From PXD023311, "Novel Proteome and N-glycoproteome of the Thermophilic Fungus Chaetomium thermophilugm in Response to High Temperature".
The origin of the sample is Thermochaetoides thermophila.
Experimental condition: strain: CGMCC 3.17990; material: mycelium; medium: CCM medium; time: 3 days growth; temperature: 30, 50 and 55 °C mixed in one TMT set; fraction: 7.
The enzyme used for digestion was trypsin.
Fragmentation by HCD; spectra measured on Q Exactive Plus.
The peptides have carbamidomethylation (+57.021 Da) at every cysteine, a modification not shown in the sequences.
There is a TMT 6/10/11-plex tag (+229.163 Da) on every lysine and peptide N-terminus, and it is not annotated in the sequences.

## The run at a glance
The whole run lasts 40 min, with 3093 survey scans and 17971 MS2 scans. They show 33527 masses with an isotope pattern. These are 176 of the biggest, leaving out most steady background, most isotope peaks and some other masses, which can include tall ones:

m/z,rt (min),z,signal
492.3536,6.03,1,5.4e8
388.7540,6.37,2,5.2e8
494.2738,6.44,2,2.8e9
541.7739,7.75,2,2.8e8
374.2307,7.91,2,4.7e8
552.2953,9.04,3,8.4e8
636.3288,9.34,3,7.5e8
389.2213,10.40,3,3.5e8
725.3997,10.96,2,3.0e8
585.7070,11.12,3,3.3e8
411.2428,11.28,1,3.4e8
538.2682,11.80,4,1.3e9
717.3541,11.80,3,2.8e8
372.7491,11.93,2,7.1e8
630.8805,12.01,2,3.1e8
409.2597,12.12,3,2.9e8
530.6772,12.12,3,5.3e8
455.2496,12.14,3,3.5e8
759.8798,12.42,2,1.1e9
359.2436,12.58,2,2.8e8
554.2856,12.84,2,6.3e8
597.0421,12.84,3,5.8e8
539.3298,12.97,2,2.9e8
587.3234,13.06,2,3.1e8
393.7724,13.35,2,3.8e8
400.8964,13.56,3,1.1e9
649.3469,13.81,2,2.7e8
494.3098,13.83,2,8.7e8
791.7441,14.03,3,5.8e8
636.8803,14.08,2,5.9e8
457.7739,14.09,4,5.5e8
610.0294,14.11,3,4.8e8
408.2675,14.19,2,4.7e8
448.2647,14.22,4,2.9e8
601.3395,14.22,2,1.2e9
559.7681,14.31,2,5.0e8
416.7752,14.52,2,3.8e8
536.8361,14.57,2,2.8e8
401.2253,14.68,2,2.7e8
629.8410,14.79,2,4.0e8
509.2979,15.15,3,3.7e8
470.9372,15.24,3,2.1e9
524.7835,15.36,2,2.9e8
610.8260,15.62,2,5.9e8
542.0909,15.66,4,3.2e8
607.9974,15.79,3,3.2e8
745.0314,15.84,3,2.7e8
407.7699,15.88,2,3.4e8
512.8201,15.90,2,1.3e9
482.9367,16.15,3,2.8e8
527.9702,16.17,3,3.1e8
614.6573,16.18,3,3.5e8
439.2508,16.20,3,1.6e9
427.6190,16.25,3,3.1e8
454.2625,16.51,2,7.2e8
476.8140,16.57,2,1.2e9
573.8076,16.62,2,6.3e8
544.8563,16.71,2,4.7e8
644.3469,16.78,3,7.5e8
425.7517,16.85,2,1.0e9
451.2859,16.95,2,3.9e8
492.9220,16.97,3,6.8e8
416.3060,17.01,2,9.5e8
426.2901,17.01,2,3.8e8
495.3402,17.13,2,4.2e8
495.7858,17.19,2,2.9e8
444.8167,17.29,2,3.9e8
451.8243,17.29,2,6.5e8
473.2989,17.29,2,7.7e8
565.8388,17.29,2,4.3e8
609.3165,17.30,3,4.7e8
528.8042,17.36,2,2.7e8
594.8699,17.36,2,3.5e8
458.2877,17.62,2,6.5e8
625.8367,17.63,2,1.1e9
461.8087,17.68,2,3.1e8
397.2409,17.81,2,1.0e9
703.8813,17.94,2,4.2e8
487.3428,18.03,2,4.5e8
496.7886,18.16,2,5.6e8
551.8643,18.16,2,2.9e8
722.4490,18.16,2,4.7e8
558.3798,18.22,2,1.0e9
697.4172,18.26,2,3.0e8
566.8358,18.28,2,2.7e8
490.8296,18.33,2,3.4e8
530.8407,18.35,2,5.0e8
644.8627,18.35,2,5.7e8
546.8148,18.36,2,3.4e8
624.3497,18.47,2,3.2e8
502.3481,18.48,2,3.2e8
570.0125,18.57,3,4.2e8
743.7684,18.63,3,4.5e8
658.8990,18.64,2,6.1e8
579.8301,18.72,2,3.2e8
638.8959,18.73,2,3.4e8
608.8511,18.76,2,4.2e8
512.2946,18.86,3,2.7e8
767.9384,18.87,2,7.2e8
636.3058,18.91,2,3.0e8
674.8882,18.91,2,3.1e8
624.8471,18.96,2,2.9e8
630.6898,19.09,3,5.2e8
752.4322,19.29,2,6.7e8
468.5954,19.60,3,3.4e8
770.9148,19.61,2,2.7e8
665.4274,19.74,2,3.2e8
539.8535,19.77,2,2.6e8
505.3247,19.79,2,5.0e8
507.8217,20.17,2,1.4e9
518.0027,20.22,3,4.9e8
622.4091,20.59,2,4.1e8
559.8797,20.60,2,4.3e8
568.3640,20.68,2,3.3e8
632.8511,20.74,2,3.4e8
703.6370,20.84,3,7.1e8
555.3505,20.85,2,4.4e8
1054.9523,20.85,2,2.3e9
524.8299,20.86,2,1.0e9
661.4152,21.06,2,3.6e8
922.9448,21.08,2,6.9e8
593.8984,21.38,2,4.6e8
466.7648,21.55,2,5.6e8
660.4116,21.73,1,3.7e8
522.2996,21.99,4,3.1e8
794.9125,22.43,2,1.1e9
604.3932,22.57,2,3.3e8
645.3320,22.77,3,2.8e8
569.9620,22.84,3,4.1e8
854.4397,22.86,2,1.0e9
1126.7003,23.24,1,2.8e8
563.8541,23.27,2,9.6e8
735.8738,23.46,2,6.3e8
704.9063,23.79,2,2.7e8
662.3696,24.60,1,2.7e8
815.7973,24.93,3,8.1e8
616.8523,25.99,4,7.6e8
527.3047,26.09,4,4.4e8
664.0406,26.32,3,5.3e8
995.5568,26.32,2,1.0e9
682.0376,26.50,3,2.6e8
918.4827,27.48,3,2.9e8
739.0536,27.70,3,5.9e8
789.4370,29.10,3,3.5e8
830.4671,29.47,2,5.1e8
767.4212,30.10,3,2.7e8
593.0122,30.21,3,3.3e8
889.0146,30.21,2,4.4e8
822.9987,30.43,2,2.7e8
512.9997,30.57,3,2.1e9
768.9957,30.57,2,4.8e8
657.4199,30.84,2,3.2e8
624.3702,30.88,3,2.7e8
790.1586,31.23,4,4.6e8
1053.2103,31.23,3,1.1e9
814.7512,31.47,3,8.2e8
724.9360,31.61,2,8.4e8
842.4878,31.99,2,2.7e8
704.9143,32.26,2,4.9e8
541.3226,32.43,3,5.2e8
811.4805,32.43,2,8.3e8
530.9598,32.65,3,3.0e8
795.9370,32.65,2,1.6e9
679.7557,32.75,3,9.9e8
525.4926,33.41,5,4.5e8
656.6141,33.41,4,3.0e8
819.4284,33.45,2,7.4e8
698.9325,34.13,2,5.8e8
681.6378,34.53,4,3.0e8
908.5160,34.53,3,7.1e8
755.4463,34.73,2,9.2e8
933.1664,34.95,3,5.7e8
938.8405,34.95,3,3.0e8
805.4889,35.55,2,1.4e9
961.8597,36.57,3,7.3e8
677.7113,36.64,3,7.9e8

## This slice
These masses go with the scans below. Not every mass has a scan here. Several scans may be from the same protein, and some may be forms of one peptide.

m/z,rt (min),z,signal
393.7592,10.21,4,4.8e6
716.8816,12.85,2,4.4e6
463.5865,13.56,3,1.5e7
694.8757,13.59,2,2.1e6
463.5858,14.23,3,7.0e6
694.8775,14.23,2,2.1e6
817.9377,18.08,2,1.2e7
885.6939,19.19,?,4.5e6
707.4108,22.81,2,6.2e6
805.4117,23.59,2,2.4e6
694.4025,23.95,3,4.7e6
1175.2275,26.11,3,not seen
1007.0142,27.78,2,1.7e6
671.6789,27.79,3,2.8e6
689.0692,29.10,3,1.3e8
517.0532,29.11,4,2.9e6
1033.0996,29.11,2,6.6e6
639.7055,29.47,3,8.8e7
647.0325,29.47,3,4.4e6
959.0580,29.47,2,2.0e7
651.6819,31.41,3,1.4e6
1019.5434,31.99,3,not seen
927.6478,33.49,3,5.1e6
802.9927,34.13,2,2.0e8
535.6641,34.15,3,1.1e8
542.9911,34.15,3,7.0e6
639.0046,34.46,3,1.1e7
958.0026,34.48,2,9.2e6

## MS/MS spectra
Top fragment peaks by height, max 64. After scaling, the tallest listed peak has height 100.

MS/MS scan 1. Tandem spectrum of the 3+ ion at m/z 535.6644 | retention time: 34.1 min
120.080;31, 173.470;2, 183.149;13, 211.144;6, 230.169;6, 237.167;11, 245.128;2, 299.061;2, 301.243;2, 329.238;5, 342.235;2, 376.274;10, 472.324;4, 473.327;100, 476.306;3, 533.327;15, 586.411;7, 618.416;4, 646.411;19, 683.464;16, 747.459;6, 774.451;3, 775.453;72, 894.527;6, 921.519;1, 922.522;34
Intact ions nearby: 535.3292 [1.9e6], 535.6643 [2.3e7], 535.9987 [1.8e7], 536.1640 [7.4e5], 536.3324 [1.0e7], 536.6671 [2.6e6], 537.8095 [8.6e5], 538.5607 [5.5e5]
Best hit: VFGIEFPLPK
Certainty: secure
Identified fragments:
y2: 473.327
b5: 775.453
b6: 922.522
imm F: 120.080
b4: 646.411
y4: 683.464
b3: 533.327
PL-CO internal: 183.149
y2(2+): 237.167
y1: 376.274
y3: 586.411
a6: 894.527
PL internal: 211.144
a5: 747.459
cleaved tag: 230.169
b1: 329.238
a4: 618.416
b2: 476.306
y4(2+): 342.235
FP internal: 245.128
a1: 301.243

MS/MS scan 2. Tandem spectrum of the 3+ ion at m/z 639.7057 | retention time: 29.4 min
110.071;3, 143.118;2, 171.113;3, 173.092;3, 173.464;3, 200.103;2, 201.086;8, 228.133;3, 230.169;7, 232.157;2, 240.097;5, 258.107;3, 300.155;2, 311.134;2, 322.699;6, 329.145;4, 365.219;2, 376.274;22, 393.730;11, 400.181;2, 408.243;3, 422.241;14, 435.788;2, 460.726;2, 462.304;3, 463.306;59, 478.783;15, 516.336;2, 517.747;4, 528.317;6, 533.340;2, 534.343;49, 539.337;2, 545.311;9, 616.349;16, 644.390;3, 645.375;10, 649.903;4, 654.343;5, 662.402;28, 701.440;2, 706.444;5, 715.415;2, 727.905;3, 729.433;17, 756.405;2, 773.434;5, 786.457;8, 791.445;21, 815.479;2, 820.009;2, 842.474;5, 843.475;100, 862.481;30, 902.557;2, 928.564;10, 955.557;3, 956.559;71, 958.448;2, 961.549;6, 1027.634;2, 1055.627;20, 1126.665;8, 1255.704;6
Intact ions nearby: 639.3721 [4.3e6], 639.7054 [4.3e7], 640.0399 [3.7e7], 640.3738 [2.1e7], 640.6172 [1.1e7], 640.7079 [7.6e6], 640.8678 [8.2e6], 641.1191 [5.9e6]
Best hit: LSDAIGGLVAEQASK
Certainty: secure
Identified fragments:
b7: 843.475
b8: 956.559
y2: 463.306
y3: 534.343
y6: 862.481
y4: 662.402
y1: 376.274
y5: 791.445
b9: 1055.627
b5: 729.433
b4: 616.349
a8: 928.564
y4-NH3: 645.375
b3: 545.311
b6: 786.457
AE internal: 201.086
b10: 1126.665
cleaved tag: 230.169
y4-H2O(2+): 322.699
y7: 961.549
b11: 1255.704
EQ-H2O internal: 240.097
y5-H2O: 773.434
AEQ internal: 329.145
y4-H2O: 644.390
IG internal: 171.113
AE-CO internal: 173.092
IGG internal: 228.133
EQ internal: 258.107
DAI internal: 300.155
y2(2+): 232.157
AEQ-H2O internal: 311.134
IG-CO internal: 143.118
a9: 1027.634
y3-H2O: 516.336
a5: 701.440
AEQA internal: 400.181
a7: 815.479
QA internal: 200.103

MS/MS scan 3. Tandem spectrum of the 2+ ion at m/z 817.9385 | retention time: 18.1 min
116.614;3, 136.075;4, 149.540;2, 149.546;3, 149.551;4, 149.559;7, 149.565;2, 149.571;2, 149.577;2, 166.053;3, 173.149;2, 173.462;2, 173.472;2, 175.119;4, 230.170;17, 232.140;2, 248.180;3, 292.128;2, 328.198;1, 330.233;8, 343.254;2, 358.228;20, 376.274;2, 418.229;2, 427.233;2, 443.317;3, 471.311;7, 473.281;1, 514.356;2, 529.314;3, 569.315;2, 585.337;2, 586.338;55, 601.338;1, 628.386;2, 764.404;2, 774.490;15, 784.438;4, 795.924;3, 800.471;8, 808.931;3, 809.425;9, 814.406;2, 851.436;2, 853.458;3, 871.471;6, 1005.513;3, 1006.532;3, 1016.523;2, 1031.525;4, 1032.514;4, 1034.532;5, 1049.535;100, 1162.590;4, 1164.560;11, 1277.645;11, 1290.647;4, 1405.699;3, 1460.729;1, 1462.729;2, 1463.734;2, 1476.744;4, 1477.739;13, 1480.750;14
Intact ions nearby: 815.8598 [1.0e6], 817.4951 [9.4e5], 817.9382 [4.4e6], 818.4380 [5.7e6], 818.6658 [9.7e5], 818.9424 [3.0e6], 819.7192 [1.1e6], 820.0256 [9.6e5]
Best hit: QIDPTSYQQIGR
Certainty: secure
Identified fragments:
y9: 1049.535
b3: 586.338
b1: 358.228
cleaved tag: 230.170
y11: 1277.645
y10: 1164.560
parent-NH3(2+): 809.425
a1: 330.233
b2: 471.311
b6: 871.471
b7: 1034.532
y1: 175.119
b8: 1162.590
y9-H2O: 1031.525
imm Y: 136.075
y9-NH3: 1032.514
b5: 784.438
b9: 1290.647
parent-H2O(2+): 808.931
b6-H2O: 853.458
a2: 443.317
a7: 1006.532
y7: 851.436
y2: 232.140
b7-H2O: 1016.523
y6: 764.404
b3-NH3: 569.315
YQ internal: 292.128
y3-NH3: 328.198
y4: 473.281
y5: 601.338

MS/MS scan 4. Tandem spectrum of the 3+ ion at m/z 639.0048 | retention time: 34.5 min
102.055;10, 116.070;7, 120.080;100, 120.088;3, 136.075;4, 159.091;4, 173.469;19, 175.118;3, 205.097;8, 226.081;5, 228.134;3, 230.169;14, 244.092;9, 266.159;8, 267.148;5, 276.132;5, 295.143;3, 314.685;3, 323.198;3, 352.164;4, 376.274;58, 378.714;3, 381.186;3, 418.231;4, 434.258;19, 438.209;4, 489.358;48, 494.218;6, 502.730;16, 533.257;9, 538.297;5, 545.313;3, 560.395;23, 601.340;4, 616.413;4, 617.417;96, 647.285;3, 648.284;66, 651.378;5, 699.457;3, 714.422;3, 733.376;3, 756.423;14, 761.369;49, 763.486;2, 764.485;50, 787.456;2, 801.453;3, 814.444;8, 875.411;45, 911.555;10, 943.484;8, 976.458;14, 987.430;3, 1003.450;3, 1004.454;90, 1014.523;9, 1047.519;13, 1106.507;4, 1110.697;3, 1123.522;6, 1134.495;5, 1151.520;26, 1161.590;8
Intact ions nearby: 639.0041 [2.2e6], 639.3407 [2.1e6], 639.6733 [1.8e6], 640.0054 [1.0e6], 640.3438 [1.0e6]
Best hit: GMDDLNEFFGALK
Certainty: secure
Identified fragments:
imm F: 120.080
y4: 617.417
b7: 1004.454
b4: 648.284
y1: 376.274
y5: 764.485
b5: 761.369
y2: 489.358
b6: 875.411
b8: 1151.520
y3: 560.395
a7: 976.458
cleaved tag: 230.169
y6: 911.555
imm E: 102.055
NE internal: 244.092
b3: 533.257
FG internal: 205.097
a8: 1123.522
FF-CO internal: 267.148
FGA internal: 276.132
b8-NH3: 1134.495
NE-H2O internal: 226.081
FFG internal: 352.164
b2: 418.231
FF internal: 295.143
LN internal: 228.134
b7-NH3: 987.430
a5: 733.376
Likely co-fragmented peptide: LEELSMDLP, charge 2, m/z 638.34; its peaks: y1 116.070, b3 601.340, b4 714.422, b5 801.453, b7 1047.519

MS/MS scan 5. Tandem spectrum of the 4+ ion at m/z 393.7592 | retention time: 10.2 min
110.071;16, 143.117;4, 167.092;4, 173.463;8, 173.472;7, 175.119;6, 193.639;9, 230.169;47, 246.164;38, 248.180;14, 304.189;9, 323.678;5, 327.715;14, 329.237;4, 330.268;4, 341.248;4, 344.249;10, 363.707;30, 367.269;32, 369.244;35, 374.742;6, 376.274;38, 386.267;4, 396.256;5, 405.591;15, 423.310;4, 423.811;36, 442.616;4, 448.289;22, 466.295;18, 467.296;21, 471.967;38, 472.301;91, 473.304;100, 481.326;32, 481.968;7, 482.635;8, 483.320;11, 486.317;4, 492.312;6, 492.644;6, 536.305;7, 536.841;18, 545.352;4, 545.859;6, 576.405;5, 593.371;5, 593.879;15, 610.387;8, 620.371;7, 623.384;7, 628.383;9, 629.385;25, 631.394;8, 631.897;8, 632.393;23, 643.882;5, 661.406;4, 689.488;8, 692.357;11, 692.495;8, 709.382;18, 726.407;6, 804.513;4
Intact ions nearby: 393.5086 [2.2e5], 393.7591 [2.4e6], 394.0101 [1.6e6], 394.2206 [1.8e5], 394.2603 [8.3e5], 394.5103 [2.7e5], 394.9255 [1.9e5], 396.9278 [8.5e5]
Best hit: RPQDLKK
Certainty: secure
Identified fragments:
cleaved tag: 230.169
y1: 376.274
y3(2+): 423.811
y2(2+): 367.269
y4(2+): 481.326
b4(2+): 363.707
b2-NH3: 466.295
y5-NH3(2+): 536.841
b4-NH3: 709.382
y6(2+): 593.879
b2: 483.320
b1(2+): 193.639
b4: 726.407
y5(2+)+i: 545.859
y6(3+): 396.256
b3-H2O: 593.371
y5(2+): 545.352
b1: 386.267

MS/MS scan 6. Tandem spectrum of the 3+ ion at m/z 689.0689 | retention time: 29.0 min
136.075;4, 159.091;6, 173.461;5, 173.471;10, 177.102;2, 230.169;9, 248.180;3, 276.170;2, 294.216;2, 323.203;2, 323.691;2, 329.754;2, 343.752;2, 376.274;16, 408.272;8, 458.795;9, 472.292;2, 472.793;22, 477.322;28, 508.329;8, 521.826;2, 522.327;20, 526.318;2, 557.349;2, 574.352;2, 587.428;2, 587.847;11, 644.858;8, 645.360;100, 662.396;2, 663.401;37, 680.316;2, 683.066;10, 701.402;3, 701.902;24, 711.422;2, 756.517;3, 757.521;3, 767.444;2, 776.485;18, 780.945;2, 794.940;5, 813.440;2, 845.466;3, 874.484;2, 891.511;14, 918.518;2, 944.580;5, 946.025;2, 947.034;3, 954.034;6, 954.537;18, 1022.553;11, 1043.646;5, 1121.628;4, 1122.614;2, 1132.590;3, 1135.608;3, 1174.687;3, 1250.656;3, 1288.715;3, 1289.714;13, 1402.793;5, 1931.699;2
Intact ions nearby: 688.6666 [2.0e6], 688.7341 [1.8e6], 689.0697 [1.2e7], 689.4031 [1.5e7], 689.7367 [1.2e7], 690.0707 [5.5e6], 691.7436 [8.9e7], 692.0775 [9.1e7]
Best hit: KVEEVMDIWTK
Certainty: secure
Identified fragments:
b7(2+): 645.360
y3: 663.401
y2: 477.322
b8(2+): 701.902
b4(2+): 472.793
b5(2+): 522.327
y4: 776.485
y1: 376.274
y5: 891.511
b7: 1289.714
y6: 1022.553
b6(2+): 587.847
parent-H2O(3+): 683.066
cleaved tag: 230.169
b3(2+): 408.272
imm W: 159.091
b4: 944.580
b8: 1402.793
b5: 1043.646
b9(2+): 794.940
y7: 1121.628
b10(2+): 845.466
y8: 1250.656
b6: 1174.687
y3-NH3(2+): 323.691
b2(2+): 343.752
b1: 587.428
y5-NH3: 874.484
b1(2+): 294.216

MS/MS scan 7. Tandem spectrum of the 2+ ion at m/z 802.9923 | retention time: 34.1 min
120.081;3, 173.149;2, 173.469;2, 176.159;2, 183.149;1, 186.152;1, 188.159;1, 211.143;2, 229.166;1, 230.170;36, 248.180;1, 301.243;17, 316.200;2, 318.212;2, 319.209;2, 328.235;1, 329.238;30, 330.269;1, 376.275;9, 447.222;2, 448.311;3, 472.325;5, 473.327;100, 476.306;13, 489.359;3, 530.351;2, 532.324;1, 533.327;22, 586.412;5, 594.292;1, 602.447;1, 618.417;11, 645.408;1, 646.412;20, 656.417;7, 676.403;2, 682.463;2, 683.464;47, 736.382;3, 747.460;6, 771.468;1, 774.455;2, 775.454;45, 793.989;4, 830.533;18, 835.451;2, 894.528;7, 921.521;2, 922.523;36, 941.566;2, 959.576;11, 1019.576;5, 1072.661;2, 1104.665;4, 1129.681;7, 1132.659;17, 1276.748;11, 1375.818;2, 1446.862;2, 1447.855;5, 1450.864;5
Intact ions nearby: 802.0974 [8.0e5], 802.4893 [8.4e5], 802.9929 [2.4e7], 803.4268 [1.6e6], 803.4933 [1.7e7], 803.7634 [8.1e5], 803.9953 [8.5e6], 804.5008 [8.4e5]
Same neutral mass as scan 1, at another charge and at about the same time. Recurring here: scan 1's b3, b4, b5, b6, y1, y2, y3 and y4.
Best hit: VFGIEFPLPK
Certainty: secure
Identified fragments:
y2: 473.327
y4: 683.464
b5: 775.454
b6: 922.523
cleaved tag: 230.170
b1: 329.238
b3: 533.327
b4: 646.412
y5: 830.533
a1: 301.243
b8: 1132.659
b2: 476.306
a4: 618.417
y6: 959.576
y9: 1276.748
y1: 376.275
y8: 1129.681
a6: 894.528
a5: 747.460
b7: 1019.576
y3: 586.412
a8: 1104.665
parent-H2O(2+): 793.989
imm F: 120.081
a2: 448.311
y6-H2O: 941.566
y7: 1072.661
PL internal: 211.143
FGIE internal: 447.222
PL-CO internal: 183.149

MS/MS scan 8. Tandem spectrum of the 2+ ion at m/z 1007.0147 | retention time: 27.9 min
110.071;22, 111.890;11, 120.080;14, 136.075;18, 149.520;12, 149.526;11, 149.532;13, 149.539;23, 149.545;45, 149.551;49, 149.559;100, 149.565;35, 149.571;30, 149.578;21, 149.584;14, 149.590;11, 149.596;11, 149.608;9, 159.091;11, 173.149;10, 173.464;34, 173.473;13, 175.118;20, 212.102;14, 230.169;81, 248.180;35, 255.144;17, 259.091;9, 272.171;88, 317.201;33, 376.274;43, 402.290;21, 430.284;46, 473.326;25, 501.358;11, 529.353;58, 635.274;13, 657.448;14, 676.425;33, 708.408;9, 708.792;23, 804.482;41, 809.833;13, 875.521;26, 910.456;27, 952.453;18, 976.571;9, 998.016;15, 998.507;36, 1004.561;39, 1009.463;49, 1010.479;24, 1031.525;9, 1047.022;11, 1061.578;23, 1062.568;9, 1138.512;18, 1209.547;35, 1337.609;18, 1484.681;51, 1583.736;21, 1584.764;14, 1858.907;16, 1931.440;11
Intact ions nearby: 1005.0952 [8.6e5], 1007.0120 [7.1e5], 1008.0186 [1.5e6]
Best hit: SLVFQAEGPGYSFEPR
Certainty: secure
Identified fragments:
y2: 272.171
cleaved tag: 230.169
b3: 529.353
y13: 1484.681
y9: 1009.463
b2: 430.284
b5: 804.482
b7: 1004.561
parent-NH3(2+): 998.507
y11: 1209.547
b1: 317.201
b4: 676.425
b6: 875.521
b8: 1061.578
a2: 402.290
y14: 1583.736
y1: 175.118
y12: 1337.609
imm Y: 136.075
y8: 952.453
y10: 1138.512
y2-NH3: 255.144
parent-H2O(2+): 998.016
imm F: 120.080
GPG internal: 212.102
a3: 501.358

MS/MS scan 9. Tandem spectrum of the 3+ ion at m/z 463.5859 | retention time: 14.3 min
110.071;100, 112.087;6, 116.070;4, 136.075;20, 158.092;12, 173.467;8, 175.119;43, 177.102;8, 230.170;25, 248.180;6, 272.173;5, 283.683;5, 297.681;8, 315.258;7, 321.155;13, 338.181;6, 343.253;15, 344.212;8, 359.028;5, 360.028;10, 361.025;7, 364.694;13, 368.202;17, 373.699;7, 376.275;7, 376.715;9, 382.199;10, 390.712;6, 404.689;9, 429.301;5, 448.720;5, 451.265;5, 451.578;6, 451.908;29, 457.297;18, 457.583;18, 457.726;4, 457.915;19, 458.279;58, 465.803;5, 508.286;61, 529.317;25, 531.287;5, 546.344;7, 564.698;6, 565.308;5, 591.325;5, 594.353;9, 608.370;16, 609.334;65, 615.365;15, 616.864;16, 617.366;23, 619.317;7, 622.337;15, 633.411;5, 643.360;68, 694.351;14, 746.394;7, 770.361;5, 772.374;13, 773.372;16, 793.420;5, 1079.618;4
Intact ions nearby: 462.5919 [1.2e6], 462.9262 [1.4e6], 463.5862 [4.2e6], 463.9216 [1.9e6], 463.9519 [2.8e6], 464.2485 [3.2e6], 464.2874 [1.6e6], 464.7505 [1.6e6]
Best hit: LN[+0.9840]ANHTGLYR
Certainty: secure
Identified fragments:
imm H: 110.071
b4: 643.360
y5: 609.334
y4: 508.286
b2: 458.279
y1: 175.119
cleaved tag: 230.170
b3: 529.317
imm Y: 136.075
parent-NH3(3+): 457.915
parent-H2O(3+): 457.583
a4: 615.365
b1: 343.253
y2-NH3: 321.155
y6-H2O(2+): 364.694
y1-NH3: 158.092
b5-NH3(2+): 382.199
y6(2+): 373.699
a1: 315.258
y6: 746.394
b5(2+): 390.712
y2: 338.181
imm R-NH3: 112.087
y3: 451.265
y5-H2O: 591.325
y8-NH3(2+): 457.726

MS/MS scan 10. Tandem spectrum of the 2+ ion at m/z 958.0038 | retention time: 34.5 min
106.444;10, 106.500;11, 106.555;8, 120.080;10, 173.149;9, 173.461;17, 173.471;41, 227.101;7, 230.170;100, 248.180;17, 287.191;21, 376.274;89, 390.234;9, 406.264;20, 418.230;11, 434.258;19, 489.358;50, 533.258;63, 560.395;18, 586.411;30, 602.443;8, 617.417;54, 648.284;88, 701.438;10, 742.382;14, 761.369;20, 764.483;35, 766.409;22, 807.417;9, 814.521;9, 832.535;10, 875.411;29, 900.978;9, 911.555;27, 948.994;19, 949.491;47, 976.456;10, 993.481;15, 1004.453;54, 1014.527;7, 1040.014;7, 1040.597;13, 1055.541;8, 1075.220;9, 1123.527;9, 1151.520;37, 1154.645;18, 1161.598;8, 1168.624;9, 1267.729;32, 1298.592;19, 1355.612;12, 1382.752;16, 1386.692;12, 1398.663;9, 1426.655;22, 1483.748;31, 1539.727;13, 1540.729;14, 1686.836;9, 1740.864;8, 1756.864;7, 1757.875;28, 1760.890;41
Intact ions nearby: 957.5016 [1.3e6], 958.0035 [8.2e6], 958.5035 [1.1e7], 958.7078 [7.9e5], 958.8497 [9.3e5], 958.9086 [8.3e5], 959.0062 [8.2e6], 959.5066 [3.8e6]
The same neutral mass as scan 4, in a different charge state and at about the same time. Recurring here: scan 4's b7, b8, y1, y2, y3, y4, y5 and y6.
Best hit: GMDDLNEFFGALK
Certainty: secure
Identified fragments:
cleaved tag: 230.170
y1: 376.274
b4: 648.284
b3: 533.258
y4: 617.417
b7: 1004.453
y2: 489.358
parent-NH3(2+): 949.491
b8: 1151.520
y5: 764.483
y9: 1267.729
b6: 875.411
y6: 911.555
b11: 1426.655
b1: 287.191
b5: 761.369
b9: 1298.592
parent-H2O(2+): 948.994
y8: 1154.645
y3: 560.395
y10: 1382.752
b12+i: 1540.729
b12: 1539.727
y7: 1040.597
b10: 1355.612
b2: 418.230
a7: 976.456
imm F: 120.080
a2: 390.234
a8: 1123.527

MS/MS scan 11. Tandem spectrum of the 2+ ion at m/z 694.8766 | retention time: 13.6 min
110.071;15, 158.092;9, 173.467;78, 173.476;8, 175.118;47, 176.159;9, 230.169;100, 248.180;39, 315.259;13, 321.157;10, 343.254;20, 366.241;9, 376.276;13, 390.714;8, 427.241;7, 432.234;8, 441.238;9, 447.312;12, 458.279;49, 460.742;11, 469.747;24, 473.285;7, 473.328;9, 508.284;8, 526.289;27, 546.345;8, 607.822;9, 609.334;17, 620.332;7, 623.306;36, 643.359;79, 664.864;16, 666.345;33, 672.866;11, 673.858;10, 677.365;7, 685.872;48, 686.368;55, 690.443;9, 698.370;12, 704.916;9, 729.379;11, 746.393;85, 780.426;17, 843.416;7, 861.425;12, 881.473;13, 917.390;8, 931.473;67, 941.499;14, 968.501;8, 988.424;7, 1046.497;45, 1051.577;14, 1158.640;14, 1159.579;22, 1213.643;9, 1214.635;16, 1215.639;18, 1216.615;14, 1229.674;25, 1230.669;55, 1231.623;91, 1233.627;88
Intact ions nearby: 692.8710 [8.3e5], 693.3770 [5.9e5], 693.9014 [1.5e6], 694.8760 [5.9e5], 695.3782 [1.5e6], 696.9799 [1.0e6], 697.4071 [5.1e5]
Same neutral mass as scan 9, at another charge. Shared peaks include scan 9's b1, b2, b4, b5(2+), y1, y4, y5 and y6.
Best hit: LN[+0.9840]ANHTGLYR
Certainty: secure
Identified fragments:
cleaved tag: 230.169
y6: 746.393
b4: 643.359
y8: 931.473
parent-NH3(2+): 686.368
b2: 458.279
parent-H2O(2+): 685.872
y1: 175.118
y9: 1046.497
b8(2+): 526.289
b7(2+): 469.747
b1: 343.254
b9+i: 1215.639
y5: 609.334
b5: 780.426
b9: 1214.635
imm H: 110.071
b8: 1051.577
a1: 315.259
b6: 881.473
b7-H2O(2+): 460.742
y2-NH3: 321.157
b9(2+): 607.822
y1-NH3: 158.092
b6(2+): 441.238
b5(2+): 390.714
y4: 508.284
b6-H2O(2+): 432.234
y7-NH3: 843.416

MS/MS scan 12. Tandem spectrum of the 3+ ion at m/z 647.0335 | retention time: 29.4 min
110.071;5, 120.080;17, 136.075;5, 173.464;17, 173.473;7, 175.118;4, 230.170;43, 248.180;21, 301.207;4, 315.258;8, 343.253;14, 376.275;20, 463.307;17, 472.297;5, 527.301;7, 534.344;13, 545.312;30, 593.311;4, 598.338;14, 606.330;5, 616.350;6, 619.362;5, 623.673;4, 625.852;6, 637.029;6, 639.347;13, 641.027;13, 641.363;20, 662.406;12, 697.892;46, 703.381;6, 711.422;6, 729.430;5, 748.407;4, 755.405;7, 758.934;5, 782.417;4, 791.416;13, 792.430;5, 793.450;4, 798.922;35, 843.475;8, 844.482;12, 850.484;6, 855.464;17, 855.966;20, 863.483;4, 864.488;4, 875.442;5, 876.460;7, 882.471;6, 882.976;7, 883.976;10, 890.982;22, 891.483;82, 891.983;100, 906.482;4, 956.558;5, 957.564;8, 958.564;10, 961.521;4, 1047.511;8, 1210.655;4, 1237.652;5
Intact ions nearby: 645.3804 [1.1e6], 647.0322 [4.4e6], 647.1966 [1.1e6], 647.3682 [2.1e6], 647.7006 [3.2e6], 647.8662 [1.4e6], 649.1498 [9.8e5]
Relative to scan 2, the neutral mass is about 21.98 Da heavier. Shared peaks include scan 2's b4, b5, b7, b8, y1, y2, y3 and y4.
Best hit: LSDAIGGLVAEQASK and a sodium ion in place of a proton (+21.982 Da), position not fixed by the fragments
Certainty: probable
Identified fragments:
y12(2+): 697.892
cleaved tag: 230.170
y14(2+): 798.922
b3: 545.312
parent-NH3(3+): 641.363
y1: 376.275
y2: 463.307
b1: 343.253
b4-H2O: 598.338
parent-H2O(3+): 641.027
y3: 534.344
y4: 662.406
b7: 843.475
a1: 315.258
b3-H2O: 527.301
y13(2+): 755.405
b4: 616.350
b5-H2O: 711.422
b5: 729.430
b8: 956.558
y10: 1210.655

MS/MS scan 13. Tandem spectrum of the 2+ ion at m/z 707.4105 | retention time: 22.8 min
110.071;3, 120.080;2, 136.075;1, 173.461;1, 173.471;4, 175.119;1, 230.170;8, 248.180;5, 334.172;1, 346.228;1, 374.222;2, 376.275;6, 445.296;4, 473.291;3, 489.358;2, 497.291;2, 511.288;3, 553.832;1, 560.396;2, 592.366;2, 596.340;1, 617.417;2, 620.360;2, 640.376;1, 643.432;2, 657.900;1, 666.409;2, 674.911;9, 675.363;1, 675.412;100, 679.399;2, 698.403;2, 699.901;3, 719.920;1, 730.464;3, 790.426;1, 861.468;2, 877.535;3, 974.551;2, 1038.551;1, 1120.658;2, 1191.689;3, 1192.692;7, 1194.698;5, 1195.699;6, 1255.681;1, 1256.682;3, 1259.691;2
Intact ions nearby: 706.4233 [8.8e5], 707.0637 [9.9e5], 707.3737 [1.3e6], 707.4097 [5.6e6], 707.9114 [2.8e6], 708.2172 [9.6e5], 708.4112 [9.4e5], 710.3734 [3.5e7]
Best hit: GSVFSM[+15.9949]ALK
Certainty: probable
Identified fragments:
parent-CH4SO(2+): 675.412
cleaved tag: 230.170
y1: 376.275
a3: 445.296
b3: 473.291
y5-CH4SO: 730.464
y6-CH4SO: 877.535
b4: 620.360
b7-CH4SO: 861.468
b2: 374.222
imm F: 120.080
y3: 560.396
a4: 592.366
y2: 489.358
b8-CH4SO: 974.551
parent-H2O(2+): 698.403
y4-CH4SO: 643.432
b8: 1038.551
b6-CH4SO: 790.426
a2: 346.228

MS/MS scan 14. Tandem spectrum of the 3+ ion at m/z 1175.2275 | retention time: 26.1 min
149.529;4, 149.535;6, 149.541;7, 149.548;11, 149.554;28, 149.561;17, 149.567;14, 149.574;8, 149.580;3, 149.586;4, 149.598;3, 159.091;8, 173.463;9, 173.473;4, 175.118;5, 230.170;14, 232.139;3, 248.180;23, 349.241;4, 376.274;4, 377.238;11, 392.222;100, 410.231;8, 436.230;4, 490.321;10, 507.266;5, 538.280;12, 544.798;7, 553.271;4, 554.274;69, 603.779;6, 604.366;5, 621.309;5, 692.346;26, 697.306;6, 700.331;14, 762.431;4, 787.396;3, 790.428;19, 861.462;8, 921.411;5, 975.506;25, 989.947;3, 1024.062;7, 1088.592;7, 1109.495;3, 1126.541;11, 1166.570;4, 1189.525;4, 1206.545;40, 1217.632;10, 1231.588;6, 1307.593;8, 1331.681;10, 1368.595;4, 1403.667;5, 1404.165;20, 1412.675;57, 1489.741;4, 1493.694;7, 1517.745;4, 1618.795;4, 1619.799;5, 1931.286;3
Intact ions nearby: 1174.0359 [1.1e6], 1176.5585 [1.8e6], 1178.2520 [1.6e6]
Best hit: unassigned

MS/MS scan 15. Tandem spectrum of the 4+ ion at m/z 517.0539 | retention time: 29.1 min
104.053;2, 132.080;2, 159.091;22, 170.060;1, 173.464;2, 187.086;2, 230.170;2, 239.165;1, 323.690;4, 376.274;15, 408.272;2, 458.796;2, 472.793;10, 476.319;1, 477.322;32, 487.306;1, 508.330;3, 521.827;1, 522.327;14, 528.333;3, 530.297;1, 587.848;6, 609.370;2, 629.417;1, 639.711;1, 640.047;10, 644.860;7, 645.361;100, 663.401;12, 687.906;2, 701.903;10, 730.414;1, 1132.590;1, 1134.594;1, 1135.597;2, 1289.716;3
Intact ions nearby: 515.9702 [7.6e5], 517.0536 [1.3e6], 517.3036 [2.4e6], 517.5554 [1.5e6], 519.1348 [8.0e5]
The same neutral mass as scan 6, in a different charge state and at about the same time. Shared peaks include scan 6's b5(2+), b6(2+), b7, b7(2+), b8(2+), y1, y2 and y3.
Best hit: KVEEVMDIWTK
Certainty: secure
Identified fragments:
b7(2+): 645.361
y2: 477.322
imm W: 159.091
y1: 376.274
b5(2+): 522.327
y3: 663.401
b4(2+): 472.793
b8(2+): 701.903
b6(2+): 587.848
y3-NH3(2+): 323.690
b7: 1289.716
b3(2+): 408.272
cleaved tag: 230.170
imm M: 104.053
y2(2+): 239.165

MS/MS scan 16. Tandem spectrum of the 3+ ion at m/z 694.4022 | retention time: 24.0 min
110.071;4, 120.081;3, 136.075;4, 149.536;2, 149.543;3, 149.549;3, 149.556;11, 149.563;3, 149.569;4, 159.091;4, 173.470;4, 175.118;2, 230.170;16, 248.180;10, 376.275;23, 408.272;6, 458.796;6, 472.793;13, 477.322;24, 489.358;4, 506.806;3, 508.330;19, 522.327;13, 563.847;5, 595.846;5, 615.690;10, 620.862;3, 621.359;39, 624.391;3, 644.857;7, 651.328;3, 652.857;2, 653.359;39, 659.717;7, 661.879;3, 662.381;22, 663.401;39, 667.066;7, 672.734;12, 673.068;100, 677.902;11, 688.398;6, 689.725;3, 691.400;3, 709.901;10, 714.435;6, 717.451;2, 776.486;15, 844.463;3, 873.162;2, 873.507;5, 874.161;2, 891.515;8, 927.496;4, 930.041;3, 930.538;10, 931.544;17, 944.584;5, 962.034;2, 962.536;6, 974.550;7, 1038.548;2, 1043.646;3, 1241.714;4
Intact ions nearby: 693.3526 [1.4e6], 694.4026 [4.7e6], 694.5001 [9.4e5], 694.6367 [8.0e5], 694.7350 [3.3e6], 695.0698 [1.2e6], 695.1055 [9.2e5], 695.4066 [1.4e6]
Against scan 15, this peptide measures about 16.00 Da heavier. Shared peaks include scan 15's b3(2+), b4(2+), b5(2+), y1, y2 and y3. Moved by the same mass, divided by the ion's charge: scan 15's b6(2+) to 595.846, b7(2+) to 653.359, b8(2+) to 709.901.
Best hit: KVEEVM[+15.9949]DIWTK
Certainty: secure
Identified fragments:
parent-CH4SO(3+): 673.068
b7(2+): 653.359
y3: 663.401
y2: 477.322
y1: 376.275
cleaved tag: 230.170
y4: 776.486
b4(2+): 472.793
b5(2+): 522.327
b8(2+): 709.901
y5: 891.515
y6-CH4SO: 974.550
parent-H2O(3+): 688.398
b3(2+): 408.272
b6(2+): 595.846
y5-H2O: 873.507
b4: 944.584
imm W: 159.091
b7-CH4SO: 1241.714
b5: 1043.646
b10-H2O(2+): 844.463
y6: 1038.548

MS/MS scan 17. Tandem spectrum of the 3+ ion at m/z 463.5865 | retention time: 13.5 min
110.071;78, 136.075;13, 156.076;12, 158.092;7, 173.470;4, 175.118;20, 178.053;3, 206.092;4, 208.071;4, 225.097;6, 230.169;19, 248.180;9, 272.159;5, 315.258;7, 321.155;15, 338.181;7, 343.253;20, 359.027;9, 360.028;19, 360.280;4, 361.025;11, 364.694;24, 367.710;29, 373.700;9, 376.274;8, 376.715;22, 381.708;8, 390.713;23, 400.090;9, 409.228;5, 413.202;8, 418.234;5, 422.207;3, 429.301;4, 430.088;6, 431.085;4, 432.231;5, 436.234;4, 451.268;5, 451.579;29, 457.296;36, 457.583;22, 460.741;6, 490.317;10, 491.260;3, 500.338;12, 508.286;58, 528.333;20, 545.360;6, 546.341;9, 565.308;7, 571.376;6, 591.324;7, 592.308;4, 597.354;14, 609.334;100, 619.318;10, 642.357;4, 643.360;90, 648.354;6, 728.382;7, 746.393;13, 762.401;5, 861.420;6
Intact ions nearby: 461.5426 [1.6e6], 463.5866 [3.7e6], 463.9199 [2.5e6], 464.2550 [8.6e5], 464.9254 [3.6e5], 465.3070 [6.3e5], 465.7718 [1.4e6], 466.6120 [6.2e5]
Same neutral mass as scan 11, in a different charge state and at about the same time. A modification may sit on another residue here, which would move the fragments between the two sites. Shared peaks include that scan's b1, b4, b5(2+), y1, y4, y5 and y6.
Best hit: LNAN[+0.9840]HTGLYR
Certainty: secure
Identified fragments:
y5: 609.334
b4: 643.360
imm H: 110.071
y4: 508.286
b2: 457.296
y6-H2O(2+): 364.694
b5(2+): 390.713
parent-H2O(3+): 457.583
b1: 343.253
y1: 175.118
b3: 528.333
cleaved tag: 230.169
y2-NH3: 321.155
imm Y: 136.075
y6: 746.393
a3: 500.338
y6(2+): 373.700
b5-H2O(2+): 381.708
a1: 315.258
y1-NH3: 158.092
y6-H2O: 728.382
y2: 338.181
y5-H2O: 591.324
y7: 861.420
b7-H2O(2+): 460.741
b5-H2O: 762.401
y3: 451.268
TGL internal: 272.159
b6-H2O(2+): 432.231
y5-NH3: 592.308
a2: 429.301
y7-H2O(2+): 422.207
y4-NH3: 491.260

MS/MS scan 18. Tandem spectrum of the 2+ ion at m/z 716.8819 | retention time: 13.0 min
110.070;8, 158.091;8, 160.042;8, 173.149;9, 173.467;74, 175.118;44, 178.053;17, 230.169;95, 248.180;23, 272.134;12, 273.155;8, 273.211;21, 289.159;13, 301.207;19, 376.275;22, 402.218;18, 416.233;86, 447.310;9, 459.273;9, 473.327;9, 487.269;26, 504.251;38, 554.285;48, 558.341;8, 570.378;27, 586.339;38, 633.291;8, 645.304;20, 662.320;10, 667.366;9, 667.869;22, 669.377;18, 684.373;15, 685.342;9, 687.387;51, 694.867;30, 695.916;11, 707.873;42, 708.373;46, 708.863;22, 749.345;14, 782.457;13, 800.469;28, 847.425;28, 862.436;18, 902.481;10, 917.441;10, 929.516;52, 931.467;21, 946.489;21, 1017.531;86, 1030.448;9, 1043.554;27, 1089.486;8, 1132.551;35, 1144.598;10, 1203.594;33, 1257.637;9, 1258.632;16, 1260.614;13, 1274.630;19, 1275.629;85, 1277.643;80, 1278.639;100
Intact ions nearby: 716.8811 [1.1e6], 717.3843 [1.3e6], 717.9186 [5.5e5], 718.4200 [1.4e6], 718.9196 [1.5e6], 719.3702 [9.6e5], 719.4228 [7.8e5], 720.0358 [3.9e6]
Best hit: AN[+0.9840]AVTIENTNR
Certainty: secure
Identified fragments:
cleaved tag: 230.169
b2: 416.233
y9: 1017.531
b7: 929.516
b5: 687.387
parent-NH3(2+): 708.373
y1: 175.118
parent-H2O(2+): 707.873
b4: 586.339
y4: 504.251
y10: 1132.551
b6: 800.469
y7: 847.425
b8: 1043.554
b3: 487.269
y8: 946.489
a1: 273.211
b1: 301.207
b5-H2O: 669.377
b10: 1258.632
y2: 289.159
b6-H2O: 782.457
y2-NH3: 272.134
b9: 1144.598
a3: 459.273
y1-NH3: 158.091
y5: 633.291
a4: 558.341

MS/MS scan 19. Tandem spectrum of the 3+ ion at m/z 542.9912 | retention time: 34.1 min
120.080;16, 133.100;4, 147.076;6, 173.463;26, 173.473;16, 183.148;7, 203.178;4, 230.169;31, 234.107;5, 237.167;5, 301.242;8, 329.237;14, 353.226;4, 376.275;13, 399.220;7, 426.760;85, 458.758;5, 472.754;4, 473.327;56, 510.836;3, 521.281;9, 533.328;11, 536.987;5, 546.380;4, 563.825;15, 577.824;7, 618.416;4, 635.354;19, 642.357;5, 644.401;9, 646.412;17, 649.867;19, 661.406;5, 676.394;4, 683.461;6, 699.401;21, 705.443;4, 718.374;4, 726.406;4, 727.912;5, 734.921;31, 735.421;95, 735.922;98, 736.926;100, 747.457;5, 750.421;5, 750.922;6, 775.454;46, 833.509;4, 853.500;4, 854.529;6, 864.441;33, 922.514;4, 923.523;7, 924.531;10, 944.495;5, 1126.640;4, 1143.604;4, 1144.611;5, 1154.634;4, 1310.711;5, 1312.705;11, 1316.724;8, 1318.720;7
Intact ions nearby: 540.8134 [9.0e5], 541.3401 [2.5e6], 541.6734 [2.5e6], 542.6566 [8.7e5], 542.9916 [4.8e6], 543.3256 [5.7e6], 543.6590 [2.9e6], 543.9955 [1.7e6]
Best hit: unassigned

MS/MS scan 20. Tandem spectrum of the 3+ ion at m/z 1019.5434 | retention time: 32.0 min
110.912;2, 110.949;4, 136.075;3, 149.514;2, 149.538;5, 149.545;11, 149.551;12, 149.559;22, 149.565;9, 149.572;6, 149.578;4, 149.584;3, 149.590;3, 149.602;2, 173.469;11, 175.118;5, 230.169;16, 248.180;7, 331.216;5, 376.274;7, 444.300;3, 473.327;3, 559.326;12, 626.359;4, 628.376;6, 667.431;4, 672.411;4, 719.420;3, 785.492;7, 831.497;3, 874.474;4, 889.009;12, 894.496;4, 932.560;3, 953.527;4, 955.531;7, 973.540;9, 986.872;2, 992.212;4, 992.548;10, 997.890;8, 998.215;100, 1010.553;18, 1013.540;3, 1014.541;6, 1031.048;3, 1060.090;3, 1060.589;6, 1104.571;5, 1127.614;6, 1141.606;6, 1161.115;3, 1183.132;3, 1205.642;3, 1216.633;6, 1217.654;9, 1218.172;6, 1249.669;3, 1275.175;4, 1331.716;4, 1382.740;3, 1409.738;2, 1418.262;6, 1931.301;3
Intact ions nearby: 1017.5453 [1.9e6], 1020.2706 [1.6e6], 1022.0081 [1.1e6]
Best hit: TLDLLFSGEVKDQDVYM[+15.9949]PVSGLR
Certainty: secure
Identified fragments:
parent-CH4SO(3+): 998.215
b14(2+): 1010.553
cleaved tag: 230.169
b3: 559.326
b12(2+): 889.009
y9-CH4SO: 973.540
y20-CH4SO(2+): 1217.654
b5: 785.492
b15(2+)+i: 1060.589
b16(2+): 1141.606
y6: 628.376
y11-CH4SO: 1216.633
y1: 175.118
b1: 331.216
b4: 672.411
y8-CH4SO: 874.474
parent-H2O(3+): 1013.540
y20(2+): 1249.669
b15(2+): 1060.090
b2: 444.300
b11(2+): 831.497
b6: 932.560
imm Y: 136.075
b9: 1205.642

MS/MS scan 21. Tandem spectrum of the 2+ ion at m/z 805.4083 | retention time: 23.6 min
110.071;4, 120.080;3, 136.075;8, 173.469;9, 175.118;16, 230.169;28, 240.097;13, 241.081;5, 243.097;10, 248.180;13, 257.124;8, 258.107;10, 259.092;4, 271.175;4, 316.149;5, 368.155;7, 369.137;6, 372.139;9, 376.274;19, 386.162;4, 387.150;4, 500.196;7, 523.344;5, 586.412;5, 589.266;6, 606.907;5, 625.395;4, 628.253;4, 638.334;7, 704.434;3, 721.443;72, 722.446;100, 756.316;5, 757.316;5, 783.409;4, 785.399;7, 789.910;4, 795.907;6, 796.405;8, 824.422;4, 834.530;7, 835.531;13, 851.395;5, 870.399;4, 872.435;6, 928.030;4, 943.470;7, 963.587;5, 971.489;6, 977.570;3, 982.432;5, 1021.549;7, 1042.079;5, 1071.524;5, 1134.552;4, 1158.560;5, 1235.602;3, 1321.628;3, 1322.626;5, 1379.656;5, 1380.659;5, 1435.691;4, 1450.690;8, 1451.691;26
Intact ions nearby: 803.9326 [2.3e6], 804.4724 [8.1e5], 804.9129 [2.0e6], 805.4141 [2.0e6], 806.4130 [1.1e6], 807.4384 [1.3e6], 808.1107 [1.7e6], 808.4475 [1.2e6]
Best hit: GSTYFSAQSYLR picked at isotope +1
Certainty: probable
Identified fragments:
cleaved tag: 230.169
y1: 175.118
parent-NH3(2+): 796.405
imm Y: 136.075
b5: 785.399
b4: 638.334
b7: 943.470
parent-H2O(2+): 795.907
y8: 971.489
b6: 872.435
y11: 1322.626
b8: 1071.524
b9: 1158.560
y7: 824.422
y2-NH3: 271.175
y9: 1134.552
imm F: 120.080
y10: 1235.602
b10: 1321.628

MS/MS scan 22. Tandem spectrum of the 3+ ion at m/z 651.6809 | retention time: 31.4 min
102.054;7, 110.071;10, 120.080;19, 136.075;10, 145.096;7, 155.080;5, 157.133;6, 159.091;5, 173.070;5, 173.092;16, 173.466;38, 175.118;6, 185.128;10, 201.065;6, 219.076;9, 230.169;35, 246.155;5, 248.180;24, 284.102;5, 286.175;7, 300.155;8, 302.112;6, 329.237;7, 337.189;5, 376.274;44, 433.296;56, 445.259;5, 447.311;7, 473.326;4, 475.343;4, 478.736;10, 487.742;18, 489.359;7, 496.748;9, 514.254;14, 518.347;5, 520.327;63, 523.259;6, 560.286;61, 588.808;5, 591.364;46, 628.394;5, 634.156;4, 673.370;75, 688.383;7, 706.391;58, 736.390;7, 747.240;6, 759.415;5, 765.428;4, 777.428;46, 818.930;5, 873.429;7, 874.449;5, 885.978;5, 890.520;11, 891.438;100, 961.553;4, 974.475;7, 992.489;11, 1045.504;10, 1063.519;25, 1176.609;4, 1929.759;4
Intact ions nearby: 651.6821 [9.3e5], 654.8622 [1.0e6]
Best hit: TNDLW[+31.9898]TALADASGK
Certainty: probable
Identified fragments:
b5: 891.438
b4: 673.370
y3: 520.327
b3: 560.286
y5: 706.391
y2: 433.296
y4: 591.364
y6: 777.428
y1: 376.274
cleaved tag: 230.169
b7: 1063.519
TA internal: 173.092
y7: 890.520
b6: 992.489
AL internal: 185.128
b7-H2O: 1045.504
LAD internal: 300.155
b5-H2O: 873.429
y5-H2O: 688.383
TA-CO internal: 145.096
TAL internal: 286.175
b6-H2O: 974.475
AL-CO internal: 157.133
imm W: 159.091
TA-H2O internal: 155.080
b2: 445.259
y6-H2O: 759.415
b8: 1176.609
y8: 961.553

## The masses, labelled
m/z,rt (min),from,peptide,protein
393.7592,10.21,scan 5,RPQDLKK,C2H2-type domain-containing protein (G0S5Z1)
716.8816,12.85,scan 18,AN[+0.9840]AVTIENTNR,Adenylyl cyclase-associated protein (G0S645)
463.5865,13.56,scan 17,LNAN[+0.9840]HTGLYR,Aminopeptidase (G0SGR7)
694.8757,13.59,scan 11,LN[+0.9840]ANHTGLYR,Aminopeptidase (G0SGR7)
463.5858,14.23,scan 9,LN[+0.9840]ANHTGLYR,Aminopeptidase (G0SGR7)
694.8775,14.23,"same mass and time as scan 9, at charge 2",LN[+0.9840]ANHTGLYR,Aminopeptidase (G0SGR7)
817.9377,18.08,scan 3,QIDPTSYQQIGR,C2H2-type domain-containing protein (G0S5Z1)
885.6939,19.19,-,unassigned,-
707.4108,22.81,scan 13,GSVFSM[+15.9949]ALK,Aminopeptidase (G0SGR7)
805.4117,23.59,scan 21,GSTYFSAQSYLR picked at isotope +1,-
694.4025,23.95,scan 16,KVEEVM[+15.9949]DIWTK,Aminopeptidase (G0SGR7)
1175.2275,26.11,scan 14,unassigned,-
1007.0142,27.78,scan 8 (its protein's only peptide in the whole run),SLVFQAEGPGYSFEPR,"Mannan endo-1,6-alpha-mannosidase (G0RXS3) (rests on one peptide)"
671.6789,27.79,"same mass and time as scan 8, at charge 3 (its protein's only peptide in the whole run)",SLVFQAEGPGYSFEPR,"Mannan endo-1,6-alpha-mannosidase (G0RXS3) (rests on one peptide)"
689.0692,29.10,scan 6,KVEEVMDIWTK,Aminopeptidase (G0SGR7)
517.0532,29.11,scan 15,KVEEVMDIWTK,Aminopeptidase (G0SGR7)
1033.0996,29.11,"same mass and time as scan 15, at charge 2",KVEEVMDIWTK,Aminopeptidase (G0SGR7)
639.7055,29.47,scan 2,LSDAIGGLVAEQASK,Adenylyl cyclase-associated protein (G0S645)
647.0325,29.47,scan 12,"LSDAIGGLVAEQASK, carrying a sodium ion in place of a proton (+21.982 Da) at an undetermined site",Adenylyl cyclase-associated protein (G0S645)
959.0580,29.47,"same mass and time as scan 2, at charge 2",LSDAIGGLVAEQASK,Adenylyl cyclase-associated protein (G0S645)
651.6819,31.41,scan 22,TNDLW[+31.9898]TALADASGK,Aminopeptidase (G0SGR7)
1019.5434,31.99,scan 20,TLDLLFSGEVKDQDVYM[+15.9949]PVSGLR,Aminopeptidase (G0SGR7)
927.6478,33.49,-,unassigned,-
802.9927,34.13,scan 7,VFGIEFPLPK,Aminopeptidase (G0SGR7)
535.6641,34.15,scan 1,VFGIEFPLPK,Aminopeptidase (G0SGR7)
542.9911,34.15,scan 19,unassigned,-
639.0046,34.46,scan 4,GMDDLNEFFGALK,C2H2-type domain-containing protein (G0S5Z1)
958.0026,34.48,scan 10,GMDDLNEFFGALK,C2H2-type domain-containing protein (G0S5Z1)

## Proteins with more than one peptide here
- Scans 1, 6, 7, 9, 11, 13, 15, 16, 17, 20 and 22: 6 peptides of Aminopeptidase (CTHT_0067310, G0SGR7, Chaetomium thermophilum). These scans cover residues 267-276, 447-471, 547-556, 714-722 and 764-786 of its 885 residues.
- Scans 2, 12 and 18: 2 peptides of Adenylyl cyclase-associated protein (CTHT_0034130, G0S645, Chaetomium thermophilum). These scans cover residues 104-118 and 425-435 of its 540 residues.
- Scans 3, 4, 5 and 10: 3 peptides of C2H2-type domain-containing protein (CTHT_0025430, G0S5Z1, Chaetomium thermophilum). These scans cover residues 238-244, 362-374 and 377-388 of its 715 residues.